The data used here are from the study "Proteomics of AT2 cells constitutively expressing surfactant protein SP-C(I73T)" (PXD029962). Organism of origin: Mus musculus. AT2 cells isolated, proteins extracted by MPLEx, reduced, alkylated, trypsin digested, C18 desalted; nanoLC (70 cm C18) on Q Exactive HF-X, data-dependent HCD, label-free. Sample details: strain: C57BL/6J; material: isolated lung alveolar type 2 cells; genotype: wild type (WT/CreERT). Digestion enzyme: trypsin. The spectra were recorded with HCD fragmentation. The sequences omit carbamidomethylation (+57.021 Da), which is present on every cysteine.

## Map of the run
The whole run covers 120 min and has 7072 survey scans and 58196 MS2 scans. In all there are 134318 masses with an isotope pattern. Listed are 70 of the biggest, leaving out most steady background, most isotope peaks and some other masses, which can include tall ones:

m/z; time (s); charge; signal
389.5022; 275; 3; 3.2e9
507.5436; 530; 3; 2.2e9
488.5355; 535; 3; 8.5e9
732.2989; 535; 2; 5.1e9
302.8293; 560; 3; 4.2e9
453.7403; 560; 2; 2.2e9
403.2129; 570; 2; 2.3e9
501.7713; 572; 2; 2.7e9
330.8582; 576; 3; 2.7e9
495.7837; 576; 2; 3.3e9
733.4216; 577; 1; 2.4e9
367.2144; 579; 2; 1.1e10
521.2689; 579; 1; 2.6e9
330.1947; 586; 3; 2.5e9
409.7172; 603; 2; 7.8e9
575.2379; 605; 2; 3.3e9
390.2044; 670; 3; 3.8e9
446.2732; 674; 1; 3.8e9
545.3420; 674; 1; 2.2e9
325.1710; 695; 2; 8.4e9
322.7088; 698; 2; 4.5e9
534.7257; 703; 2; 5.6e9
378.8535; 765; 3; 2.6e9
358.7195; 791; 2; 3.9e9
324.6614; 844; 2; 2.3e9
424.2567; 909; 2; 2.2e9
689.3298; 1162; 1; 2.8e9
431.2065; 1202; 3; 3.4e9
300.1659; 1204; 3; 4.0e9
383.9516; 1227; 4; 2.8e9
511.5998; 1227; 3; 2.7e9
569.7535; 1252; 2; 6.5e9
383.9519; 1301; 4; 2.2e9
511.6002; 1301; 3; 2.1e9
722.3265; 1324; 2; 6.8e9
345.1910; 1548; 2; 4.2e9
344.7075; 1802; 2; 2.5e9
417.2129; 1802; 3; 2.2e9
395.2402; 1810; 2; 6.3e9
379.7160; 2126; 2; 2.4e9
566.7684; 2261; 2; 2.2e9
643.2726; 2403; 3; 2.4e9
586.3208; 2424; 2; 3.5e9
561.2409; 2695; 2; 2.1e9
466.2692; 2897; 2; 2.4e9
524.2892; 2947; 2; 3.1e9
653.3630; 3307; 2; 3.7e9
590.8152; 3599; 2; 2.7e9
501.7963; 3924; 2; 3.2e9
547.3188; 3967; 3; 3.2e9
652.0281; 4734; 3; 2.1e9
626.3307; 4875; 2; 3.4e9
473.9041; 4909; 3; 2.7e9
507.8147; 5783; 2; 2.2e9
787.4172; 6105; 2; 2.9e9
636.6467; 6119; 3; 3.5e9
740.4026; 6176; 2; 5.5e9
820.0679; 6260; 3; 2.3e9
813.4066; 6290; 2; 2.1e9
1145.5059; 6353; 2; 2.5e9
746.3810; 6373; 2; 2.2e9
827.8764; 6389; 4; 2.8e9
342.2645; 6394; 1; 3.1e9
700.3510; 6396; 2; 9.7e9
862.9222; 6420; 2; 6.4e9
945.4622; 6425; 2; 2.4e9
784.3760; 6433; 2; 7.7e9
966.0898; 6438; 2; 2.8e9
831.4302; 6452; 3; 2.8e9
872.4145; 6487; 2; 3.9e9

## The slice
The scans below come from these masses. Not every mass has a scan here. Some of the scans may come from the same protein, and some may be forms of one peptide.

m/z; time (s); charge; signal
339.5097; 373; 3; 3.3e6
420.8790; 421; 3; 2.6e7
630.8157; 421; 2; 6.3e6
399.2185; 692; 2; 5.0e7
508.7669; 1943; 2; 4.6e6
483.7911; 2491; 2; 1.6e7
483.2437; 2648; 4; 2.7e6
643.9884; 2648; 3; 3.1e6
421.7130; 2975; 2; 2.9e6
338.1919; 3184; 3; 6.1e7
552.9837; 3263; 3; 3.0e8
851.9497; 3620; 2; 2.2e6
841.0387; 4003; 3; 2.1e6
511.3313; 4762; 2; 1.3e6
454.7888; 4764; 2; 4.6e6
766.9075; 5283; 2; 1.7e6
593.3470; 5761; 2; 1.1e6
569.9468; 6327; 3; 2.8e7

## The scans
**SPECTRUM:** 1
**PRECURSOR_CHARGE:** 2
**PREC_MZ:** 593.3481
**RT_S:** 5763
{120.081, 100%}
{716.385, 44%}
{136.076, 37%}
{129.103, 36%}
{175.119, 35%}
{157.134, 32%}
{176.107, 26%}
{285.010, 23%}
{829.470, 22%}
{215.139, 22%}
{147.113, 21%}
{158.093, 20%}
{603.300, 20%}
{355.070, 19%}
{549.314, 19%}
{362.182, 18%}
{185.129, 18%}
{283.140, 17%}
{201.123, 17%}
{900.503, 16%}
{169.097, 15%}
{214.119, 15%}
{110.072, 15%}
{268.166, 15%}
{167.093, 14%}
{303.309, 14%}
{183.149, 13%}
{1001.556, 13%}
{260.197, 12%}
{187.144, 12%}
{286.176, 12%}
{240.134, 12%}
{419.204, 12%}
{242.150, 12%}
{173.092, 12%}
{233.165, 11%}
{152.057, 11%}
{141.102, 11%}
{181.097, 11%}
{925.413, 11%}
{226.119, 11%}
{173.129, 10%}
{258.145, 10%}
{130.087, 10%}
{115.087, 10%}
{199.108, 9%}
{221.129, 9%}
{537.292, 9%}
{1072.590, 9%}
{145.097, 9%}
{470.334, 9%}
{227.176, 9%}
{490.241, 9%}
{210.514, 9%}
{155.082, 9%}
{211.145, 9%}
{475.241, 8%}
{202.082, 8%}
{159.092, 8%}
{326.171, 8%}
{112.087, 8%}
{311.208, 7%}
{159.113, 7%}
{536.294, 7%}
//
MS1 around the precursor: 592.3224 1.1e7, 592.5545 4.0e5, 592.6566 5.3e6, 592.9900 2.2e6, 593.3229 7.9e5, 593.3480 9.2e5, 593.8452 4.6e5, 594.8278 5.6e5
Likeliest peptide: LATAILQNWR
Confidence in the match: 90%
Lower-ranked matches: none
From: DNA-dependent protein kinase catalytic subunit (Prkdc, P97313)
Labelled peaks: 112.09 is immonium R-NH3, 157.13 is a_2+, 158.09 is y_1-NH3+, 159.09 is immonium W, 175.12 is y_1+, 185.13 is b_2+, 268.17 is b_3-H2O+, 286.18 is b_3+, 475.24 is y_3+, 603.30 is y_4+, 716.39 is y_5+, 829.47 is y_6+, 900.50 is y_7+, 1001.56 is y_8+, 1072.59 is y_9+

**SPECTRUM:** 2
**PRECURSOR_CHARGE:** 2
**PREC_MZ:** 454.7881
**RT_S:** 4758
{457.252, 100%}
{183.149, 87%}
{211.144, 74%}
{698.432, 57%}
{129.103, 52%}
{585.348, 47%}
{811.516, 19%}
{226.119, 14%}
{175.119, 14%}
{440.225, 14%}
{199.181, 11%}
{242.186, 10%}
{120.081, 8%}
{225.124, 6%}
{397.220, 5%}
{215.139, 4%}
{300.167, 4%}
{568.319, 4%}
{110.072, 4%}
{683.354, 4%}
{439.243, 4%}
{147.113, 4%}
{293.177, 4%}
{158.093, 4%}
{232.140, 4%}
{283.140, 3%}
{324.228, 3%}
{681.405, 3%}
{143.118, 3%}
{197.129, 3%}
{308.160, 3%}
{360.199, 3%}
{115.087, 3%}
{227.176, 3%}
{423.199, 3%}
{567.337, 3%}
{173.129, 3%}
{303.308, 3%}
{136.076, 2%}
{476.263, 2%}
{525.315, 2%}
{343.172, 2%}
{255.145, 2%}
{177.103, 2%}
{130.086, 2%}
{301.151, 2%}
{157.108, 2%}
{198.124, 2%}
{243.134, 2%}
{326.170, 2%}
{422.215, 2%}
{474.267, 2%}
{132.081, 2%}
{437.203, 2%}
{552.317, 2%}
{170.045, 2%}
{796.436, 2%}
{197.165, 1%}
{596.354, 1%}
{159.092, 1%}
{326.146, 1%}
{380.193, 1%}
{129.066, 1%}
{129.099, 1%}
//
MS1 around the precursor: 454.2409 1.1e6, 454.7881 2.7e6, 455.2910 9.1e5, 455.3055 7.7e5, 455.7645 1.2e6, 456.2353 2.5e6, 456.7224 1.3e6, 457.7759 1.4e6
Likeliest peptide: PLIKPQGR
Confidence in the match: 99%
Lower-ranked matches: none
From: Carbonyl reductase [NADPH] 1 (Cbr1, P48758)
Labelled peaks: 157.11 is y_1-H2O+, 158.09 is y_1-NH3+, 175.12 is y_1+, 183.15 is a_2+, 198.12 is int(PQ-CO), 199.18 is int(LI-CO), 211.14 is b_2+, 226.12 is int(PQ), 227.18 is int(LI), 232.14 is y_2+, 242.19 is int(IK), 283.14 is int(PQG), 293.18 is y_5++, 324.23 is b_3+, 343.17 is y_3-NH3+, 360.20 is y_3+, 439.24 is y_4-H2O+, 440.23 is y_4-NH3+, 457.25 is y_4+, 568.32 is y_5-NH3+, 585.35 is y_5+, 681.41 is y_6-NH3+, 698.43 is y_6+, 811.52 is y_7+

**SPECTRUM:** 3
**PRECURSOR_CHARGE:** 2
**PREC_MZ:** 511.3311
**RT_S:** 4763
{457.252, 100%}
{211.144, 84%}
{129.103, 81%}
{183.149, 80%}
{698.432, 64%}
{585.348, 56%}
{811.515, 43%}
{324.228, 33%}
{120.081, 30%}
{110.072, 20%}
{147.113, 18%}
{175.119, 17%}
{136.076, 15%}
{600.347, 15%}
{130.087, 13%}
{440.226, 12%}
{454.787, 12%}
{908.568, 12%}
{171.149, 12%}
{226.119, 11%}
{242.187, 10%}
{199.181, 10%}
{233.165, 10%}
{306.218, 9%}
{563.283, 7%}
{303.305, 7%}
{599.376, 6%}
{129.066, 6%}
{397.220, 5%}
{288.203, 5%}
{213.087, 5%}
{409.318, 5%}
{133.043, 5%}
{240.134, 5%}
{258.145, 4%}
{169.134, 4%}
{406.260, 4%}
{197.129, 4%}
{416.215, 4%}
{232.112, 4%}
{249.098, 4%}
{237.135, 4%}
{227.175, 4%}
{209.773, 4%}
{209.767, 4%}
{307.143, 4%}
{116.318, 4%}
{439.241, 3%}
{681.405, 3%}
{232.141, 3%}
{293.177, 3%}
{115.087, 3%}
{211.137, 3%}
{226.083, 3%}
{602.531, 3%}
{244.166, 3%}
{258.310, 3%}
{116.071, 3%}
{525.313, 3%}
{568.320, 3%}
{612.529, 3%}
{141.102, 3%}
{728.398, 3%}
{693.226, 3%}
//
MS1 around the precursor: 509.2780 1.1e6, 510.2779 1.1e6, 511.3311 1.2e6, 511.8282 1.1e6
Compared with scan 2, the neutral mass is about 113.09 Da heavier. The two peak together, so the shorter may have broken off the longer in the ion source. Shared peaks include that scan's y_1+, y_2+, y_4+, y_5+, y_5++, y_6+ and y_7+. Shifted by that mass: scan 2's b_2+ to 324.23 (b_3+ here).
Likeliest peptide: LPLIKPQGR
Confidence in the match: 99%
Lower-ranked matches: none
From: Carbonyl reductase [NADPH] 1 (Cbr1, P48758)
Labelled peaks: 175.12 is y_1+, 183.15 is a_2+, 199.18 is int(LI-CO), 211.14 is b_2+, 226.12 is int(PQ), 227.18 is int(LI), 232.14 is y_2+, 242.19 is int(IK), 293.18 is y_5++, 306.22 is b_3-H2O+, 324.23 is b_3+, 406.26 is y_7++, 439.24 is y_4-H2O+, 440.23 is y_4-NH3+, 454.79 is y_8++, 457.25 is y_4+, 568.32 is y_5-NH3+, 585.35 is y_5+, 681.41 is y_6-NH3+, 698.43 is y_6+, 811.52 is y_7+, 908.57 is y_8+

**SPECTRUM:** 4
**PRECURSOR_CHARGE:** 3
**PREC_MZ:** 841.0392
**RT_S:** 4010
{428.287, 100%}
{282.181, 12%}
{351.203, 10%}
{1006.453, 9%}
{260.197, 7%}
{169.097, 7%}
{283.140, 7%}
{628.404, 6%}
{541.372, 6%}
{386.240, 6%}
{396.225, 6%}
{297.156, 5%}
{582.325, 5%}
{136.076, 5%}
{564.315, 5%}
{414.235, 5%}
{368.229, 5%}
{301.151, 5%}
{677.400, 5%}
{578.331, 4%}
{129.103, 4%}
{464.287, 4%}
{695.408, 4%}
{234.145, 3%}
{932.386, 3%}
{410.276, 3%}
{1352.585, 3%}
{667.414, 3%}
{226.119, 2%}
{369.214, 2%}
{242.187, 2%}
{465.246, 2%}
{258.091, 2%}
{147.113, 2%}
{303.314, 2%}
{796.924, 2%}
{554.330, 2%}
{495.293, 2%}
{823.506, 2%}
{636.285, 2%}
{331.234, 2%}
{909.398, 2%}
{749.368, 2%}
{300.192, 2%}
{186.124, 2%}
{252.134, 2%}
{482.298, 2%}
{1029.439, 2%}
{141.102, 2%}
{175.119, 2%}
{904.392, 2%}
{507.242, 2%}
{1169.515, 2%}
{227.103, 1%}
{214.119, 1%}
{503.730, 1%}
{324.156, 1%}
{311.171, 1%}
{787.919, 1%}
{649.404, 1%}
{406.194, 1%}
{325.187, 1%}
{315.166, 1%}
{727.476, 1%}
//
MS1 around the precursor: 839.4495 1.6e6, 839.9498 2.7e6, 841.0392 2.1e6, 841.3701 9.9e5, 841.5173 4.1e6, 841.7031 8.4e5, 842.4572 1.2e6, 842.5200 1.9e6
Likeliest peptide: DSSGNWREPPPEYPCIETGDSK
Confidence in the match: 90%
Lower-ranked matches: none
From: Protein N-terminal glutamine amidohydrolase (Ntaq1, Q80WB5)
Labelled peaks: 129.10 is y_1-H2O+, 136.08 is immonium Y, 147.11 is y_1+, 234.15 is y_2+, 406.19 is y_4+, 503.73 is y_9++, 507.24 is y_5+, 636.29 is y_6+, 749.37 is y_7+, 904.39 is a_8+, 909.40 is y_8+, 932.39 is b_8+, 1006.45 is y_9+, 1029.44 is b_9+, 1169.52 is y_10+, 1352.59 is b_12+

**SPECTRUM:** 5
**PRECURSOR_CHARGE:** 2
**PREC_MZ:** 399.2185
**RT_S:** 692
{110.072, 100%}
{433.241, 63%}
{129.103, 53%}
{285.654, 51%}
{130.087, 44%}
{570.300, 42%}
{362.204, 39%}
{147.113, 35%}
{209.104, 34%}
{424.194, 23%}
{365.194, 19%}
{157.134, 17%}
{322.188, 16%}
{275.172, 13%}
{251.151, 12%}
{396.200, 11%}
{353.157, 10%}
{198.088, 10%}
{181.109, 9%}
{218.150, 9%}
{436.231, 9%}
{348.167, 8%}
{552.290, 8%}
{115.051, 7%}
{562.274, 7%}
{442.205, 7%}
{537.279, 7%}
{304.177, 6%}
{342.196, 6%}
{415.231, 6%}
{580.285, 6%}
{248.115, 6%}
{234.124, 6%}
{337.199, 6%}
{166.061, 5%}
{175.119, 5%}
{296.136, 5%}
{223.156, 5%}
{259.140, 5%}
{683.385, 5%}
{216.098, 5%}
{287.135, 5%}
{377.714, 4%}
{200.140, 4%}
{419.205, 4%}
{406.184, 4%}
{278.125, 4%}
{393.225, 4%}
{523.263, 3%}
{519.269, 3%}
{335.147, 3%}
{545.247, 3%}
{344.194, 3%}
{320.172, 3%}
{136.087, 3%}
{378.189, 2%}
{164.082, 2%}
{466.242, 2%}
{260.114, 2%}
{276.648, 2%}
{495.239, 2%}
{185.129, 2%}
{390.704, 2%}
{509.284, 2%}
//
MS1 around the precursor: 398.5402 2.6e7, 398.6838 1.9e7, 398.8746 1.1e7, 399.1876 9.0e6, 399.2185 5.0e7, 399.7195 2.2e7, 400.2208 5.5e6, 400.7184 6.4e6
Likeliest peptide: QVHASGAK
Confidence in the match: 75%
Lower-ranked matches: none
Labelled peaks: 110.07 is immonium H, 129.10 is y_1-H2O+, 130.09 is y_1-NH3+, 147.11 is y_1+, 181.11 is int(HA-CO), 198.09 is int(ASG-H2O), 200.14 is a_2+, 209.10 is int(HA), 216.10 is int(ASG), 218.15 is y_2+, 275.17 is y_3+, 276.65 is y_6-H2O++, 278.13 is int(HAS-H2O), 285.65 is y_6++, 287.14 is int(ASGA), 296.14 is int(HAS), 337.20 is a_3+, 344.19 is y_4-H2O+, 348.17 is b_3-NH3+, 353.16 is int(HASG), 362.20 is y_4+, 365.19 is b_3+, 390.70 is parent-NH3++, 415.23 is y_5-H2O+, 419.21 is b_4-NH3+, 433.24 is y_5+, 436.23 is b_4+, 523.26 is b_5+, 552.29 is y_6-H2O+, 562.27 is b_6-H2O+, 570.30 is y_6+, 580.29 is b_6+

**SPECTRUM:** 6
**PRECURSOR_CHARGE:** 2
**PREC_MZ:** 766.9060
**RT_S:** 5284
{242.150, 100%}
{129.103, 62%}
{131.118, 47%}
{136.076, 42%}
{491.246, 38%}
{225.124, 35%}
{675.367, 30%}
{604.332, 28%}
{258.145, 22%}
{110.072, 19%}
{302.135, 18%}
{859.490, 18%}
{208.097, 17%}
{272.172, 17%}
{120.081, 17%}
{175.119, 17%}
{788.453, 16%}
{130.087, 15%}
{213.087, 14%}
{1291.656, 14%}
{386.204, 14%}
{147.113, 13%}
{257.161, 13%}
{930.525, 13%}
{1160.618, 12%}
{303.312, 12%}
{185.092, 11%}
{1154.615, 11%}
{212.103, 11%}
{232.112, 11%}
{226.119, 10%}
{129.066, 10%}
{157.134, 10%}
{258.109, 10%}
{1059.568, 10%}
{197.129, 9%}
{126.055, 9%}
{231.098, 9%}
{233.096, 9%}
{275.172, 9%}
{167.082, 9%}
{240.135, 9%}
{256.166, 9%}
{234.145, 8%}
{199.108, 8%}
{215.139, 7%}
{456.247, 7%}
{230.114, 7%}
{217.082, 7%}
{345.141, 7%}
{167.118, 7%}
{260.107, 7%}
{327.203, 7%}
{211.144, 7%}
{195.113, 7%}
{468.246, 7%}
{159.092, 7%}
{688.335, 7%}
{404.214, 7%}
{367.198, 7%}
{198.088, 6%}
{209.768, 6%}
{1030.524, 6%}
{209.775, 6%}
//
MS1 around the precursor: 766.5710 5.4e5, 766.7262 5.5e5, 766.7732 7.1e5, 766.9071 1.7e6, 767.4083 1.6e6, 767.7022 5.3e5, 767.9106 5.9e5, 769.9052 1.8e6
Likeliest peptide: LQMTEAALALSEQK
Confidence in the match: 99%
Lower-ranked matches: none
From: Leucine-rich repeat-containing protein 45 (Lrrc45, Q8CIM1)
Labelled peaks: 129.10 is y_1-H2O+, 130.09 is y_1-NH3+, 147.11 is y_1+, 213.09 is int(TE-H2O), 217.08 is int(SE), 225.12 is b_2-NH3+, 230.11 is int(EQ-CO), 231.10 is int(TE), 232.11 is int(QM-CO), 233.10 is int(MT), 242.15 is b_2+, 256.17 is int(AAL), 257.16 is y_2-H2O+, 258.11 is int(EQ), 258.15 is y_2-NH3+, 260.11 is int(QM), 275.17 is y_2+, 302.14 is int(TEA), 327.20 is int(AALA), 345.14 is int(SEQ), 386.20 is y_3-H2O+, 404.21 is y_3+, 491.25 is y_4+, 604.33 is y_5+, 675.37 is y_6+, 788.45 is y_7+, 859.49 is y_8+, 930.53 is y_9+, 1059.57 is y_10+, 1160.62 is y_11+, 1291.66 is y_12+

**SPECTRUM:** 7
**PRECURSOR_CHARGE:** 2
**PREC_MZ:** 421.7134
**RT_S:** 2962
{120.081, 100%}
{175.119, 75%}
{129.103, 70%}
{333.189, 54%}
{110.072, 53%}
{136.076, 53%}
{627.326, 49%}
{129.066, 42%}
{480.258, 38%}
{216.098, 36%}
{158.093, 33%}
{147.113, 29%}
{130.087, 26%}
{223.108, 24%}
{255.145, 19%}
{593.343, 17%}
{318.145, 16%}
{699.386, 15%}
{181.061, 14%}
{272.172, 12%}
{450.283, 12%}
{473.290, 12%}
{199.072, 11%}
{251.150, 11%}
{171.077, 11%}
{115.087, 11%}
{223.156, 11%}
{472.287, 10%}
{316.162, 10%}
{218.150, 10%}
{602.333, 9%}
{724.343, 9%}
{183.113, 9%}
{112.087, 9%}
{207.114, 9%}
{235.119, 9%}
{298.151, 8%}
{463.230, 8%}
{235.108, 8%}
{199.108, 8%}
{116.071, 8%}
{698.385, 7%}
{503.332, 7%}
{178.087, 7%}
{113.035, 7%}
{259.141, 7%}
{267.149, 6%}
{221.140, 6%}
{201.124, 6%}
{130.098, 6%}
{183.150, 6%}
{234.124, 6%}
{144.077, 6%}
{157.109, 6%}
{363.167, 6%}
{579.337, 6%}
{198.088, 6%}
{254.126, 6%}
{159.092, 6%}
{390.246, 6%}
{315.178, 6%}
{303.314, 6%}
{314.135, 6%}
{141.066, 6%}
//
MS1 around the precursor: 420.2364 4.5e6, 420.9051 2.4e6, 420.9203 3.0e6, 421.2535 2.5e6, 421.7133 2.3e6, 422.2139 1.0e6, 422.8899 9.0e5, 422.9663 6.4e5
Likeliest peptide: TNFFGTR
Confidence in the match: 95%
Lower-ranked matches: none
From: Carbonyl reductase [NADPH] 1 (Cbr1, P48758)
Labelled peaks: 112.09 is immonium R-NH3, 120.08 is immonium F, 157.11 is y_1-H2O+, 158.09 is y_1-NH3+, 175.12 is y_1+, 198.09 is b_2-H2O+, 199.07 is b_2-NH3+, 216.10 is b_2+, 259.14 is y_2-NH3+, 315.18 is y_3-H2O+, 316.16 is y_3-NH3+, 333.19 is y_3+, 363.17 is b_3+, 463.23 is y_4-NH3+, 480.26 is y_4+, 627.33 is y_5+, 724.34 is y_6-NH3+

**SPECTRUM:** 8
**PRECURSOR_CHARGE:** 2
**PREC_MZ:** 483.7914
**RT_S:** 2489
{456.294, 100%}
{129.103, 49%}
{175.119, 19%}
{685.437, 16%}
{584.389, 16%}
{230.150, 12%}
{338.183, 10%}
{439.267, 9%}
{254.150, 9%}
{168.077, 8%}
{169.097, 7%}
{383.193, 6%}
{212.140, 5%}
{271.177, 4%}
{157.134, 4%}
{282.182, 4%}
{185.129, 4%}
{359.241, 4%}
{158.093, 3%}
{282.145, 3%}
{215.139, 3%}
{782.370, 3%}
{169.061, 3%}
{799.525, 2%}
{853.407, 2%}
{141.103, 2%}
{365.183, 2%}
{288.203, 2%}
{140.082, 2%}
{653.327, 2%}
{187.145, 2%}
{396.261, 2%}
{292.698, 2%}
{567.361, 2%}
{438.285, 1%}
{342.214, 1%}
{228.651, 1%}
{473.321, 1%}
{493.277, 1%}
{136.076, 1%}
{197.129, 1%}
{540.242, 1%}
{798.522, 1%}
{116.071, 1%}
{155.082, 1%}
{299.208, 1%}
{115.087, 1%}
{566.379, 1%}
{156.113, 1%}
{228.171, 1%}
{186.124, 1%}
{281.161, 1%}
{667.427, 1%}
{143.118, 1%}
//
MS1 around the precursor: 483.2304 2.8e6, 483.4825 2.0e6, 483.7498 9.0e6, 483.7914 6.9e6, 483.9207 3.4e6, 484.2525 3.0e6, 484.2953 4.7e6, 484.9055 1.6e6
Likeliest peptide: AVDPKPAIR
Confidence in the match: 95%
Lower-ranked matches: none
From: Nondiscriminating glutamyl-tRNA synthetase EARS2, mitochondrial (Ears2, Q9CXJ1)
Labelled peaks: 141.10 is int(PA-CO), 143.12 is a_2+, 157.13 is int(AI-CO), 158.09 is y_1-NH3+, 169.10 is int(PA), 175.12 is y_1+, 185.13 is int(AI), 228.65 is y_4++, 271.18 is y_2-NH3+, 282.18 is int(PAI), 288.20 is y_2+, 292.70 is y_5++, 342.21 is y_3-NH3+, 359.24 is y_3+, 365.18 is b_4-H2O+, 383.19 is b_4+, 438.29 is y_4-H2O+, 439.27 is y_4-NH3+, 456.29 is y_4+, 493.28 is b_5-H2O+, 567.36 is y_5-NH3+, 584.39 is y_5+

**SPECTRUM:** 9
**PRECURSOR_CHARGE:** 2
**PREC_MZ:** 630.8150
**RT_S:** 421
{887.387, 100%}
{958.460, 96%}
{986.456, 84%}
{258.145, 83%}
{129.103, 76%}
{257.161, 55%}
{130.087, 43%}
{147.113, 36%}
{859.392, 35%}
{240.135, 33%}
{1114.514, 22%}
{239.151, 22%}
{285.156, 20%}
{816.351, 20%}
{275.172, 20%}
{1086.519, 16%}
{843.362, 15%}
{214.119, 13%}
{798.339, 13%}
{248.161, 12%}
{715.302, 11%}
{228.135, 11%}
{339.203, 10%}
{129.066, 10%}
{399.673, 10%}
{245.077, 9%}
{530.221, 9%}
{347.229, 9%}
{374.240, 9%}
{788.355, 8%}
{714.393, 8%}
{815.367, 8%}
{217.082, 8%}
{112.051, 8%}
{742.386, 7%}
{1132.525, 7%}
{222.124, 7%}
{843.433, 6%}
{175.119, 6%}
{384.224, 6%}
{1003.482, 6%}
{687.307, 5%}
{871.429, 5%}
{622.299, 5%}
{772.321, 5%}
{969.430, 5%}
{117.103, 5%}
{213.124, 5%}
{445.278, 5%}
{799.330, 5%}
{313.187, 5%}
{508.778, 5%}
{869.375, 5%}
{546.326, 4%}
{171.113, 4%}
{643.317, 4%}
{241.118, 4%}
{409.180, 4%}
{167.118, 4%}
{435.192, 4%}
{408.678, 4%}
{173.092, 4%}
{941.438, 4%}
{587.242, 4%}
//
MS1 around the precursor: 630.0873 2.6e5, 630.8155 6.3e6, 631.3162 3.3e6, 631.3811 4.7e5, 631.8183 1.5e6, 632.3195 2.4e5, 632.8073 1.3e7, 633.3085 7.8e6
Likeliest peptide: DEERGQTAVQK
Confidence in the match: 99%
Lower-ranked matches: none
From: Carbonyl reductase [NADPH] 1 (Cbr1, P48758)
Labelled peaks: 129.10 is y_1-H2O+, 130.09 is y_1-NH3+, 147.11 is y_1+, 171.11 is int(AV), 173.09 is int(TA), 217.08 is a_2+, 228.14 is int(VQ), 245.08 is b_2+, 257.16 is y_2-H2O+, 258.15 is y_2-NH3+, 275.17 is y_2+, 374.24 is y_3+, 399.67 is b_7-H2O++, 408.68 is b_7++, 435.19 is b_8-H2O++, 445.28 is y_4+, 508.78 is y_9++, 530.22 is b_4+, 546.33 is y_5+, 587.24 is b_5+, 622.30 is parent-NH3++, 687.31 is a_6+, 715.30 is b_6+, 788.36 is a_7+, 798.34 is b_7-H2O+, 799.33 is b_7-NH3+, 816.35 is b_7+, 859.39 is a_8+, 869.38 is b_8-H2O+, 887.39 is b_8+, 958.46 is a_9+, 969.43 is b_9-NH3+, 986.46 is b_9+, 1086.52 is a_10+, 1114.51 is b_10+

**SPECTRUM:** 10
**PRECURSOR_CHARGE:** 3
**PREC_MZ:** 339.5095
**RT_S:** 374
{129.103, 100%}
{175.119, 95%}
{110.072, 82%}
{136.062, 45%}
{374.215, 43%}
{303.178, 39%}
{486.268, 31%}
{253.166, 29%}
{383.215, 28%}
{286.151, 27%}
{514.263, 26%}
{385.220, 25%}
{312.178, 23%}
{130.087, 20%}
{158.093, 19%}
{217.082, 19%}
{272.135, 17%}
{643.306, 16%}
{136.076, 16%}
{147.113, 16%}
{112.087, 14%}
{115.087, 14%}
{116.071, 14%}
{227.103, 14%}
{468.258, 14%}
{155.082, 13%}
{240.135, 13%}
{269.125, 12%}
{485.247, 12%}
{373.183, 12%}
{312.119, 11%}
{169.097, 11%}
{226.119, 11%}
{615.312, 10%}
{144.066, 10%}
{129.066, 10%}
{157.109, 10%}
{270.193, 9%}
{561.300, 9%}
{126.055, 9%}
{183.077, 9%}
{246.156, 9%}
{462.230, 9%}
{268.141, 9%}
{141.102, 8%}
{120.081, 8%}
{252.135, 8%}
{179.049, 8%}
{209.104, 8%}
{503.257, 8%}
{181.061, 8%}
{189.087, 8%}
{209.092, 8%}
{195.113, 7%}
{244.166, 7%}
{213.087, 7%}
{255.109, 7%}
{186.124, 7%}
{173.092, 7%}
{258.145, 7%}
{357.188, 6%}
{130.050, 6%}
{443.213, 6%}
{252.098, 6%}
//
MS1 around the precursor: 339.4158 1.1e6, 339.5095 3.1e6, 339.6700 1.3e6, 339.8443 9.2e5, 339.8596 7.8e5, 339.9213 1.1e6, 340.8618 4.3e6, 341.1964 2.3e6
Likeliest peptide: IRDEEAQR
Confidence in the match: 99%
Lower-ranked matches: none
From: Leucine-rich repeat-containing protein 45 (Lrrc45, Q8CIM1)
Labelled peaks: 112.09 is immonium R-NH3, 157.11 is y_1-H2O+, 158.09 is y_1-NH3+, 175.12 is y_1+, 252.14 is y_4++, 253.17 is b_2-NH3+, 270.19 is b_2+, 286.15 is y_2-NH3+, 303.18 is y_2+, 357.19 is y_3-NH3+, 374.22 is y_3+, 385.22 is b_3+, 443.21 is y_7-H2O++, 485.25 is y_4-H2O+, 486.27 is a_4+, 503.26 is y_4+, 514.26 is b_4+, 615.31 is a_5+, 643.31 is b_5+

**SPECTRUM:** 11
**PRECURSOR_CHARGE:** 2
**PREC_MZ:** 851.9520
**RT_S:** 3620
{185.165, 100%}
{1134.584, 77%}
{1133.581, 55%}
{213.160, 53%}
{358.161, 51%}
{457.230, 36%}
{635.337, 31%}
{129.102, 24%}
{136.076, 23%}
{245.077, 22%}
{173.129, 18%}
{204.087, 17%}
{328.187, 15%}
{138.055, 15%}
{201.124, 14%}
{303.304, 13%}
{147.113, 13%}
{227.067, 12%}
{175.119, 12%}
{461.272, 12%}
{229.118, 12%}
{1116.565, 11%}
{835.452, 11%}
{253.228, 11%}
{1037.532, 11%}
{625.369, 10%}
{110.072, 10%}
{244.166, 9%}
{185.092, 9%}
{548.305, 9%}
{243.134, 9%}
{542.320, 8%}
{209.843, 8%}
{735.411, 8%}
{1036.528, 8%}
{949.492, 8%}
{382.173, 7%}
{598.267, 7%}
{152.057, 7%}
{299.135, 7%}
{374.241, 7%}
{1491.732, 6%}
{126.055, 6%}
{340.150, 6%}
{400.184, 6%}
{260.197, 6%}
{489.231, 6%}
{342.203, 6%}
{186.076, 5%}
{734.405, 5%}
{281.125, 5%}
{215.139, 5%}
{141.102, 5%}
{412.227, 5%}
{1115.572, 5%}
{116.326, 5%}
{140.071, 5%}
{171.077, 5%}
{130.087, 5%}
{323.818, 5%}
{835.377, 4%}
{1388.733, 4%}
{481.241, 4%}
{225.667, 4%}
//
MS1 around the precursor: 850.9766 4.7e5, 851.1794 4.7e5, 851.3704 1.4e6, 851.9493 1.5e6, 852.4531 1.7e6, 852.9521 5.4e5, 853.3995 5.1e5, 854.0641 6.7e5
Likeliest peptide: VIEDLPSNTVSSSNLK
Confidence in the match: 99%
Lower-ranked matches: none
From: TBC1 domain family member 31 (Tbc1d31, Q6NXY1)
Labelled peaks: 129.10 is y_1-H2O+, 130.09 is y_1-NH3+, 147.11 is y_1+, 173.13 is int(TV-CO), 185.09 is int(PS), 185.17 is a_2+, 201.12 is int(TV), 213.16 is b_2+, 215.14 is int(IE-CO), 227.07 is int(ED-H2O), 229.12 is int(DL), 243.13 is int(IE), 245.08 is int(ED), 260.20 is y_2+, 281.13 is int(PSN-H2O), 299.14 is int(PSN), 340.15 is int(IED-H2O), 342.20 is b_3+, 358.16 is int(IED), 374.24 is y_3+, 400.18 is int(PSNT), 457.23 is b_4+, 461.27 is y_4+, 548.31 is y_5+, 635.34 is y_6+, 734.41 is y_7+, 835.45 is y_8+, 949.49 is y_9+, 1036.53 is y_10+, 1115.57 is y_11-H2O+, 1116.57 is y_11-NH3+, 1133.58 is y_11+, 1134.58 is y_11+ M+1

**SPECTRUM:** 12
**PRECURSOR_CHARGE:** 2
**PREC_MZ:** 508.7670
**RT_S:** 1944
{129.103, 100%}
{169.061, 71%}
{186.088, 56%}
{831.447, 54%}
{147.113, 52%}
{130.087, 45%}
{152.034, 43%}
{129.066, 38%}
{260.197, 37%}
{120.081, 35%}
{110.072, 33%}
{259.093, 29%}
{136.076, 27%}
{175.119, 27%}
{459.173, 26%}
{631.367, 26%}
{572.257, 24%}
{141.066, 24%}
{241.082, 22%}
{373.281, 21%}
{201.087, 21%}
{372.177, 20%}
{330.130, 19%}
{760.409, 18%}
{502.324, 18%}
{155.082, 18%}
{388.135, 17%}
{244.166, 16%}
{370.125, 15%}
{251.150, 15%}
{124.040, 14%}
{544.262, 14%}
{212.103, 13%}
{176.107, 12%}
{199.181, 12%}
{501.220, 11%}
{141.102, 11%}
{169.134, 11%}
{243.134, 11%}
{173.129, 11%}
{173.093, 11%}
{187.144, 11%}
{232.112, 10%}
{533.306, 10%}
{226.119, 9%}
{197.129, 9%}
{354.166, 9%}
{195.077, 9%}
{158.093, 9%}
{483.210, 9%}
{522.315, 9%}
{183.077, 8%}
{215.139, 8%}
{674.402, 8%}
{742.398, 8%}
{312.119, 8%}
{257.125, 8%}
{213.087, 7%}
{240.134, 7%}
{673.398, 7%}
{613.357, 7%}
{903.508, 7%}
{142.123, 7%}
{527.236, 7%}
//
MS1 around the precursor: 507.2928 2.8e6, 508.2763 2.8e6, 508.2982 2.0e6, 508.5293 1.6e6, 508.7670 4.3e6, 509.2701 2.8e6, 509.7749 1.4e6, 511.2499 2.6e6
Likeliest peptide: GQAEEELIK
Confidence in the match: 99%
Lower-ranked matches: none
From: Leucine-rich repeat-containing protein 45 (Lrrc45, Q8CIM1)
Labelled peaks: 129.10 is y_1-H2O+, 130.09 is y_1-NH3+, 147.11 is y_1+, 158.09 is a_2+, 169.06 is b_2-NH3+, 186.09 is b_2+, 257.13 is b_3+, 260.20 is y_2+, 312.12 is int(AEE-H2O), 330.13 is int(AEE), 354.17 is int(EEL-H2O), 370.13 is int(EEE-H2O), 372.18 is int(EEL), 373.28 is y_3+, 388.14 is int(EEE), 459.17 is int(AEEE), 501.22 is int(EEEL), 502.32 is y_4+, 613.36 is y_5-H2O+, 631.37 is y_5+, 742.40 is y_6-H2O+, 760.41 is y_6+, 831.45 is y_7+

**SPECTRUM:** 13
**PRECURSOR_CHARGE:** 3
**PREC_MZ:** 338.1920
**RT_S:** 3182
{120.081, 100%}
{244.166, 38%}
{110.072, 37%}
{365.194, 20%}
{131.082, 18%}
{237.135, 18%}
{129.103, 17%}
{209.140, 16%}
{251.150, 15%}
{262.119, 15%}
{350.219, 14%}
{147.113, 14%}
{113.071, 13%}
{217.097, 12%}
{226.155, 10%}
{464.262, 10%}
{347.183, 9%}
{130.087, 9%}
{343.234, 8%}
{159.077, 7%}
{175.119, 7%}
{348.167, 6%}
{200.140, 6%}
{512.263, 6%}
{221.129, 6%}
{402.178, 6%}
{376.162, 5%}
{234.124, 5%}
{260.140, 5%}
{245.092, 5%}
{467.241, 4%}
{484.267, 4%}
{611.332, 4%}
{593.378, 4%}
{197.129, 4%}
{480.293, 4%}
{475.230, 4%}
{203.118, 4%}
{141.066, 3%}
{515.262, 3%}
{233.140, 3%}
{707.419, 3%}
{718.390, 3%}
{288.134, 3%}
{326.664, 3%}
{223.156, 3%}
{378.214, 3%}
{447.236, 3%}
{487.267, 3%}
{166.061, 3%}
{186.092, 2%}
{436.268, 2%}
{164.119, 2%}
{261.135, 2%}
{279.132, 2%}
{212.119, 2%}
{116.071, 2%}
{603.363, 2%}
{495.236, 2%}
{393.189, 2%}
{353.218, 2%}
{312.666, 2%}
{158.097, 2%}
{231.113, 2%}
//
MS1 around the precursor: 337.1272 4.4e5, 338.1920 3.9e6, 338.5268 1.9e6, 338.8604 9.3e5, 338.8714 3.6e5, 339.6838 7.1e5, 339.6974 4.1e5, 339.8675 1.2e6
Likeliest peptide: GTFNIHVPK
Confidence in the match: 99%
Lower-ranked matches: none
From: Embigin (Emb, P21995)
Labelled peaks: 110.07 is immonium H, 120.08 is immonium F, 129.10 is y_1-H2O+, 130.09 is y_1-NH3+, 131.08 is a_2+, 141.07 is b_2-H2O+, 147.11 is y_1+, 159.08 is b_2+, 197.13 is int(VP), 209.14 is int(HV-CO), 223.16 is int(IH-CO), 226.16 is y_2-H2O+, 234.12 is int(FN-CO), 237.14 is int(HV), 244.17 is y_2+, 251.15 is int(IH), 262.12 is int(FN), 288.13 is b_3-H2O+, 326.66 is b_6-H2O++, 343.23 is y_3+, 350.22 is int(IHV), 365.19 is int(NIH), 402.18 is b_4-H2O+, 464.26 is int(NIHV), 480.29 is y_4+, 512.26 is int(FNIH), 515.26 is b_5-H2O+, 593.38 is y_5+, 707.42 is y_6+

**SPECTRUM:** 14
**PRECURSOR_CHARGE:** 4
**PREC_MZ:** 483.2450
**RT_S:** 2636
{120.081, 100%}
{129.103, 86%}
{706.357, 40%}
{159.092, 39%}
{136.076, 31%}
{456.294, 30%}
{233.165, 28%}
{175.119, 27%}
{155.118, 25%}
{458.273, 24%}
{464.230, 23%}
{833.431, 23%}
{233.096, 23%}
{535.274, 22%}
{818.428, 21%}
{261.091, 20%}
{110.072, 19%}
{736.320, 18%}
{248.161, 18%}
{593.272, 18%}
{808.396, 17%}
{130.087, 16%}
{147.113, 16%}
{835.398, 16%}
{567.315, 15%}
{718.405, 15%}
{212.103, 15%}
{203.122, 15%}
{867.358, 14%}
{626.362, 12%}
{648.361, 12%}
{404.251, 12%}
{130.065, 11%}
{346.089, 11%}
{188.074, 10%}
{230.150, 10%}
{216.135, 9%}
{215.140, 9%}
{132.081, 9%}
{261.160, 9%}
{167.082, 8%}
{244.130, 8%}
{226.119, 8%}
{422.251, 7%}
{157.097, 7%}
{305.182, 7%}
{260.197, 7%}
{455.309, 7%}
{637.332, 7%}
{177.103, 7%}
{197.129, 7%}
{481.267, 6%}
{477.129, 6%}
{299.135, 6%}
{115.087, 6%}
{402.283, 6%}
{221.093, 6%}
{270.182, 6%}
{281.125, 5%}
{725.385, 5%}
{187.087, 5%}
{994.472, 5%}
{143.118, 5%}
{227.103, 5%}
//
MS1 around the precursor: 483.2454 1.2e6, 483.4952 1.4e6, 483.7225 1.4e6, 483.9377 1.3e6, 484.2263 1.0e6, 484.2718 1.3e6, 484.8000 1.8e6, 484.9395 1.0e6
Likeliest peptide: KGVHAEEGWPNSAYGVTK
Confidence in the match: 90%
Lower-ranked matches: none
From: Carbonyl reductase [NADPH] 1 (Cbr1, P48758)
Labelled peaks: 110.07 is immonium H, 129.10 is y_1-H2O+, 130.09 is y_1-NH3+, 136.08 is immonium Y, 147.11 is y_1+, 159.09 is immonium W, 230.15 is y_2-H2O+, 248.16 is y_2+, 281.13 is int(PNS-H2O), 299.14 is int(PNS), 404.25 is y_4+, 422.25 is b_4+, 567.32 is y_5+, 725.39 is y_7+, 808.40 is b_8+, 994.47 is b_9+
Another precursor seems to contribute: MELEAMSR, charge 2, m/z 483.72; its peaks: 175.12 is y_1+, 261.09 is b_2+, 464.23 is y_4+, 593.27 is y_5+, 706.36 is y_6+, 835.40 is y_7+

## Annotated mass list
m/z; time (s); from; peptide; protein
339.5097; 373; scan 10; IRDEEAQR; Lrrc45
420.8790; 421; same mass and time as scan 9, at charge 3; DEERGQTAVQK; Cbr1
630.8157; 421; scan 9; DEERGQTAVQK; Cbr1
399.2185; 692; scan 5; QVHASGAK (uncertain); -
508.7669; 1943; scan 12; GQAEEELIK; Lrrc45
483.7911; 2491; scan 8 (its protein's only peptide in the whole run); AVDPKPAIR; Ears2 (rests on one peptide)
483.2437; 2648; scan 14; KGVHAEEGWPNSAYGVTK; Cbr1
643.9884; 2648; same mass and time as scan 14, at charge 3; KGVHAEEGWPNSAYGVTK; Cbr1
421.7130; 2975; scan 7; TNFFGTR; Cbr1
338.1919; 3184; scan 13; GTFNIHVPK; Emb
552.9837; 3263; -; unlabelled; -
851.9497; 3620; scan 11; VIEDLPSNTVSSSNLK; Tbc1d31
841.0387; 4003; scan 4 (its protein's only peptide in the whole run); DSSGNWREPPPEYPCIETGDSK; Ntaq1 (rests on one peptide)
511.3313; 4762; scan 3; LPLIKPQGR; Cbr1
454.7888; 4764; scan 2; PLIKPQGR; Cbr1
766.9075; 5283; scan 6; LQMTEAALALSEQK; Lrrc45
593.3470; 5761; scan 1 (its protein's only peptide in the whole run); LATAILQNWR; Prkdc (rests on one peptide)
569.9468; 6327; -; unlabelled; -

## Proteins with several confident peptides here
- Scans 2, 3, 7, 9 and 14: 5 peptides of Carbonyl reductase [NADPH] 1 (Cbr1, P48758). These scans cover residues 39-49, 113-119, 126-134 and 181-198 of its 277 residues.
- Scans 6, 10 and 12: 3 peptides of Leucine-rich repeat-containing protein 45 (Lrrc45, Q8CIM1). These scans cover residues 305-318, 481-489 and 639-646 of its 670 residues.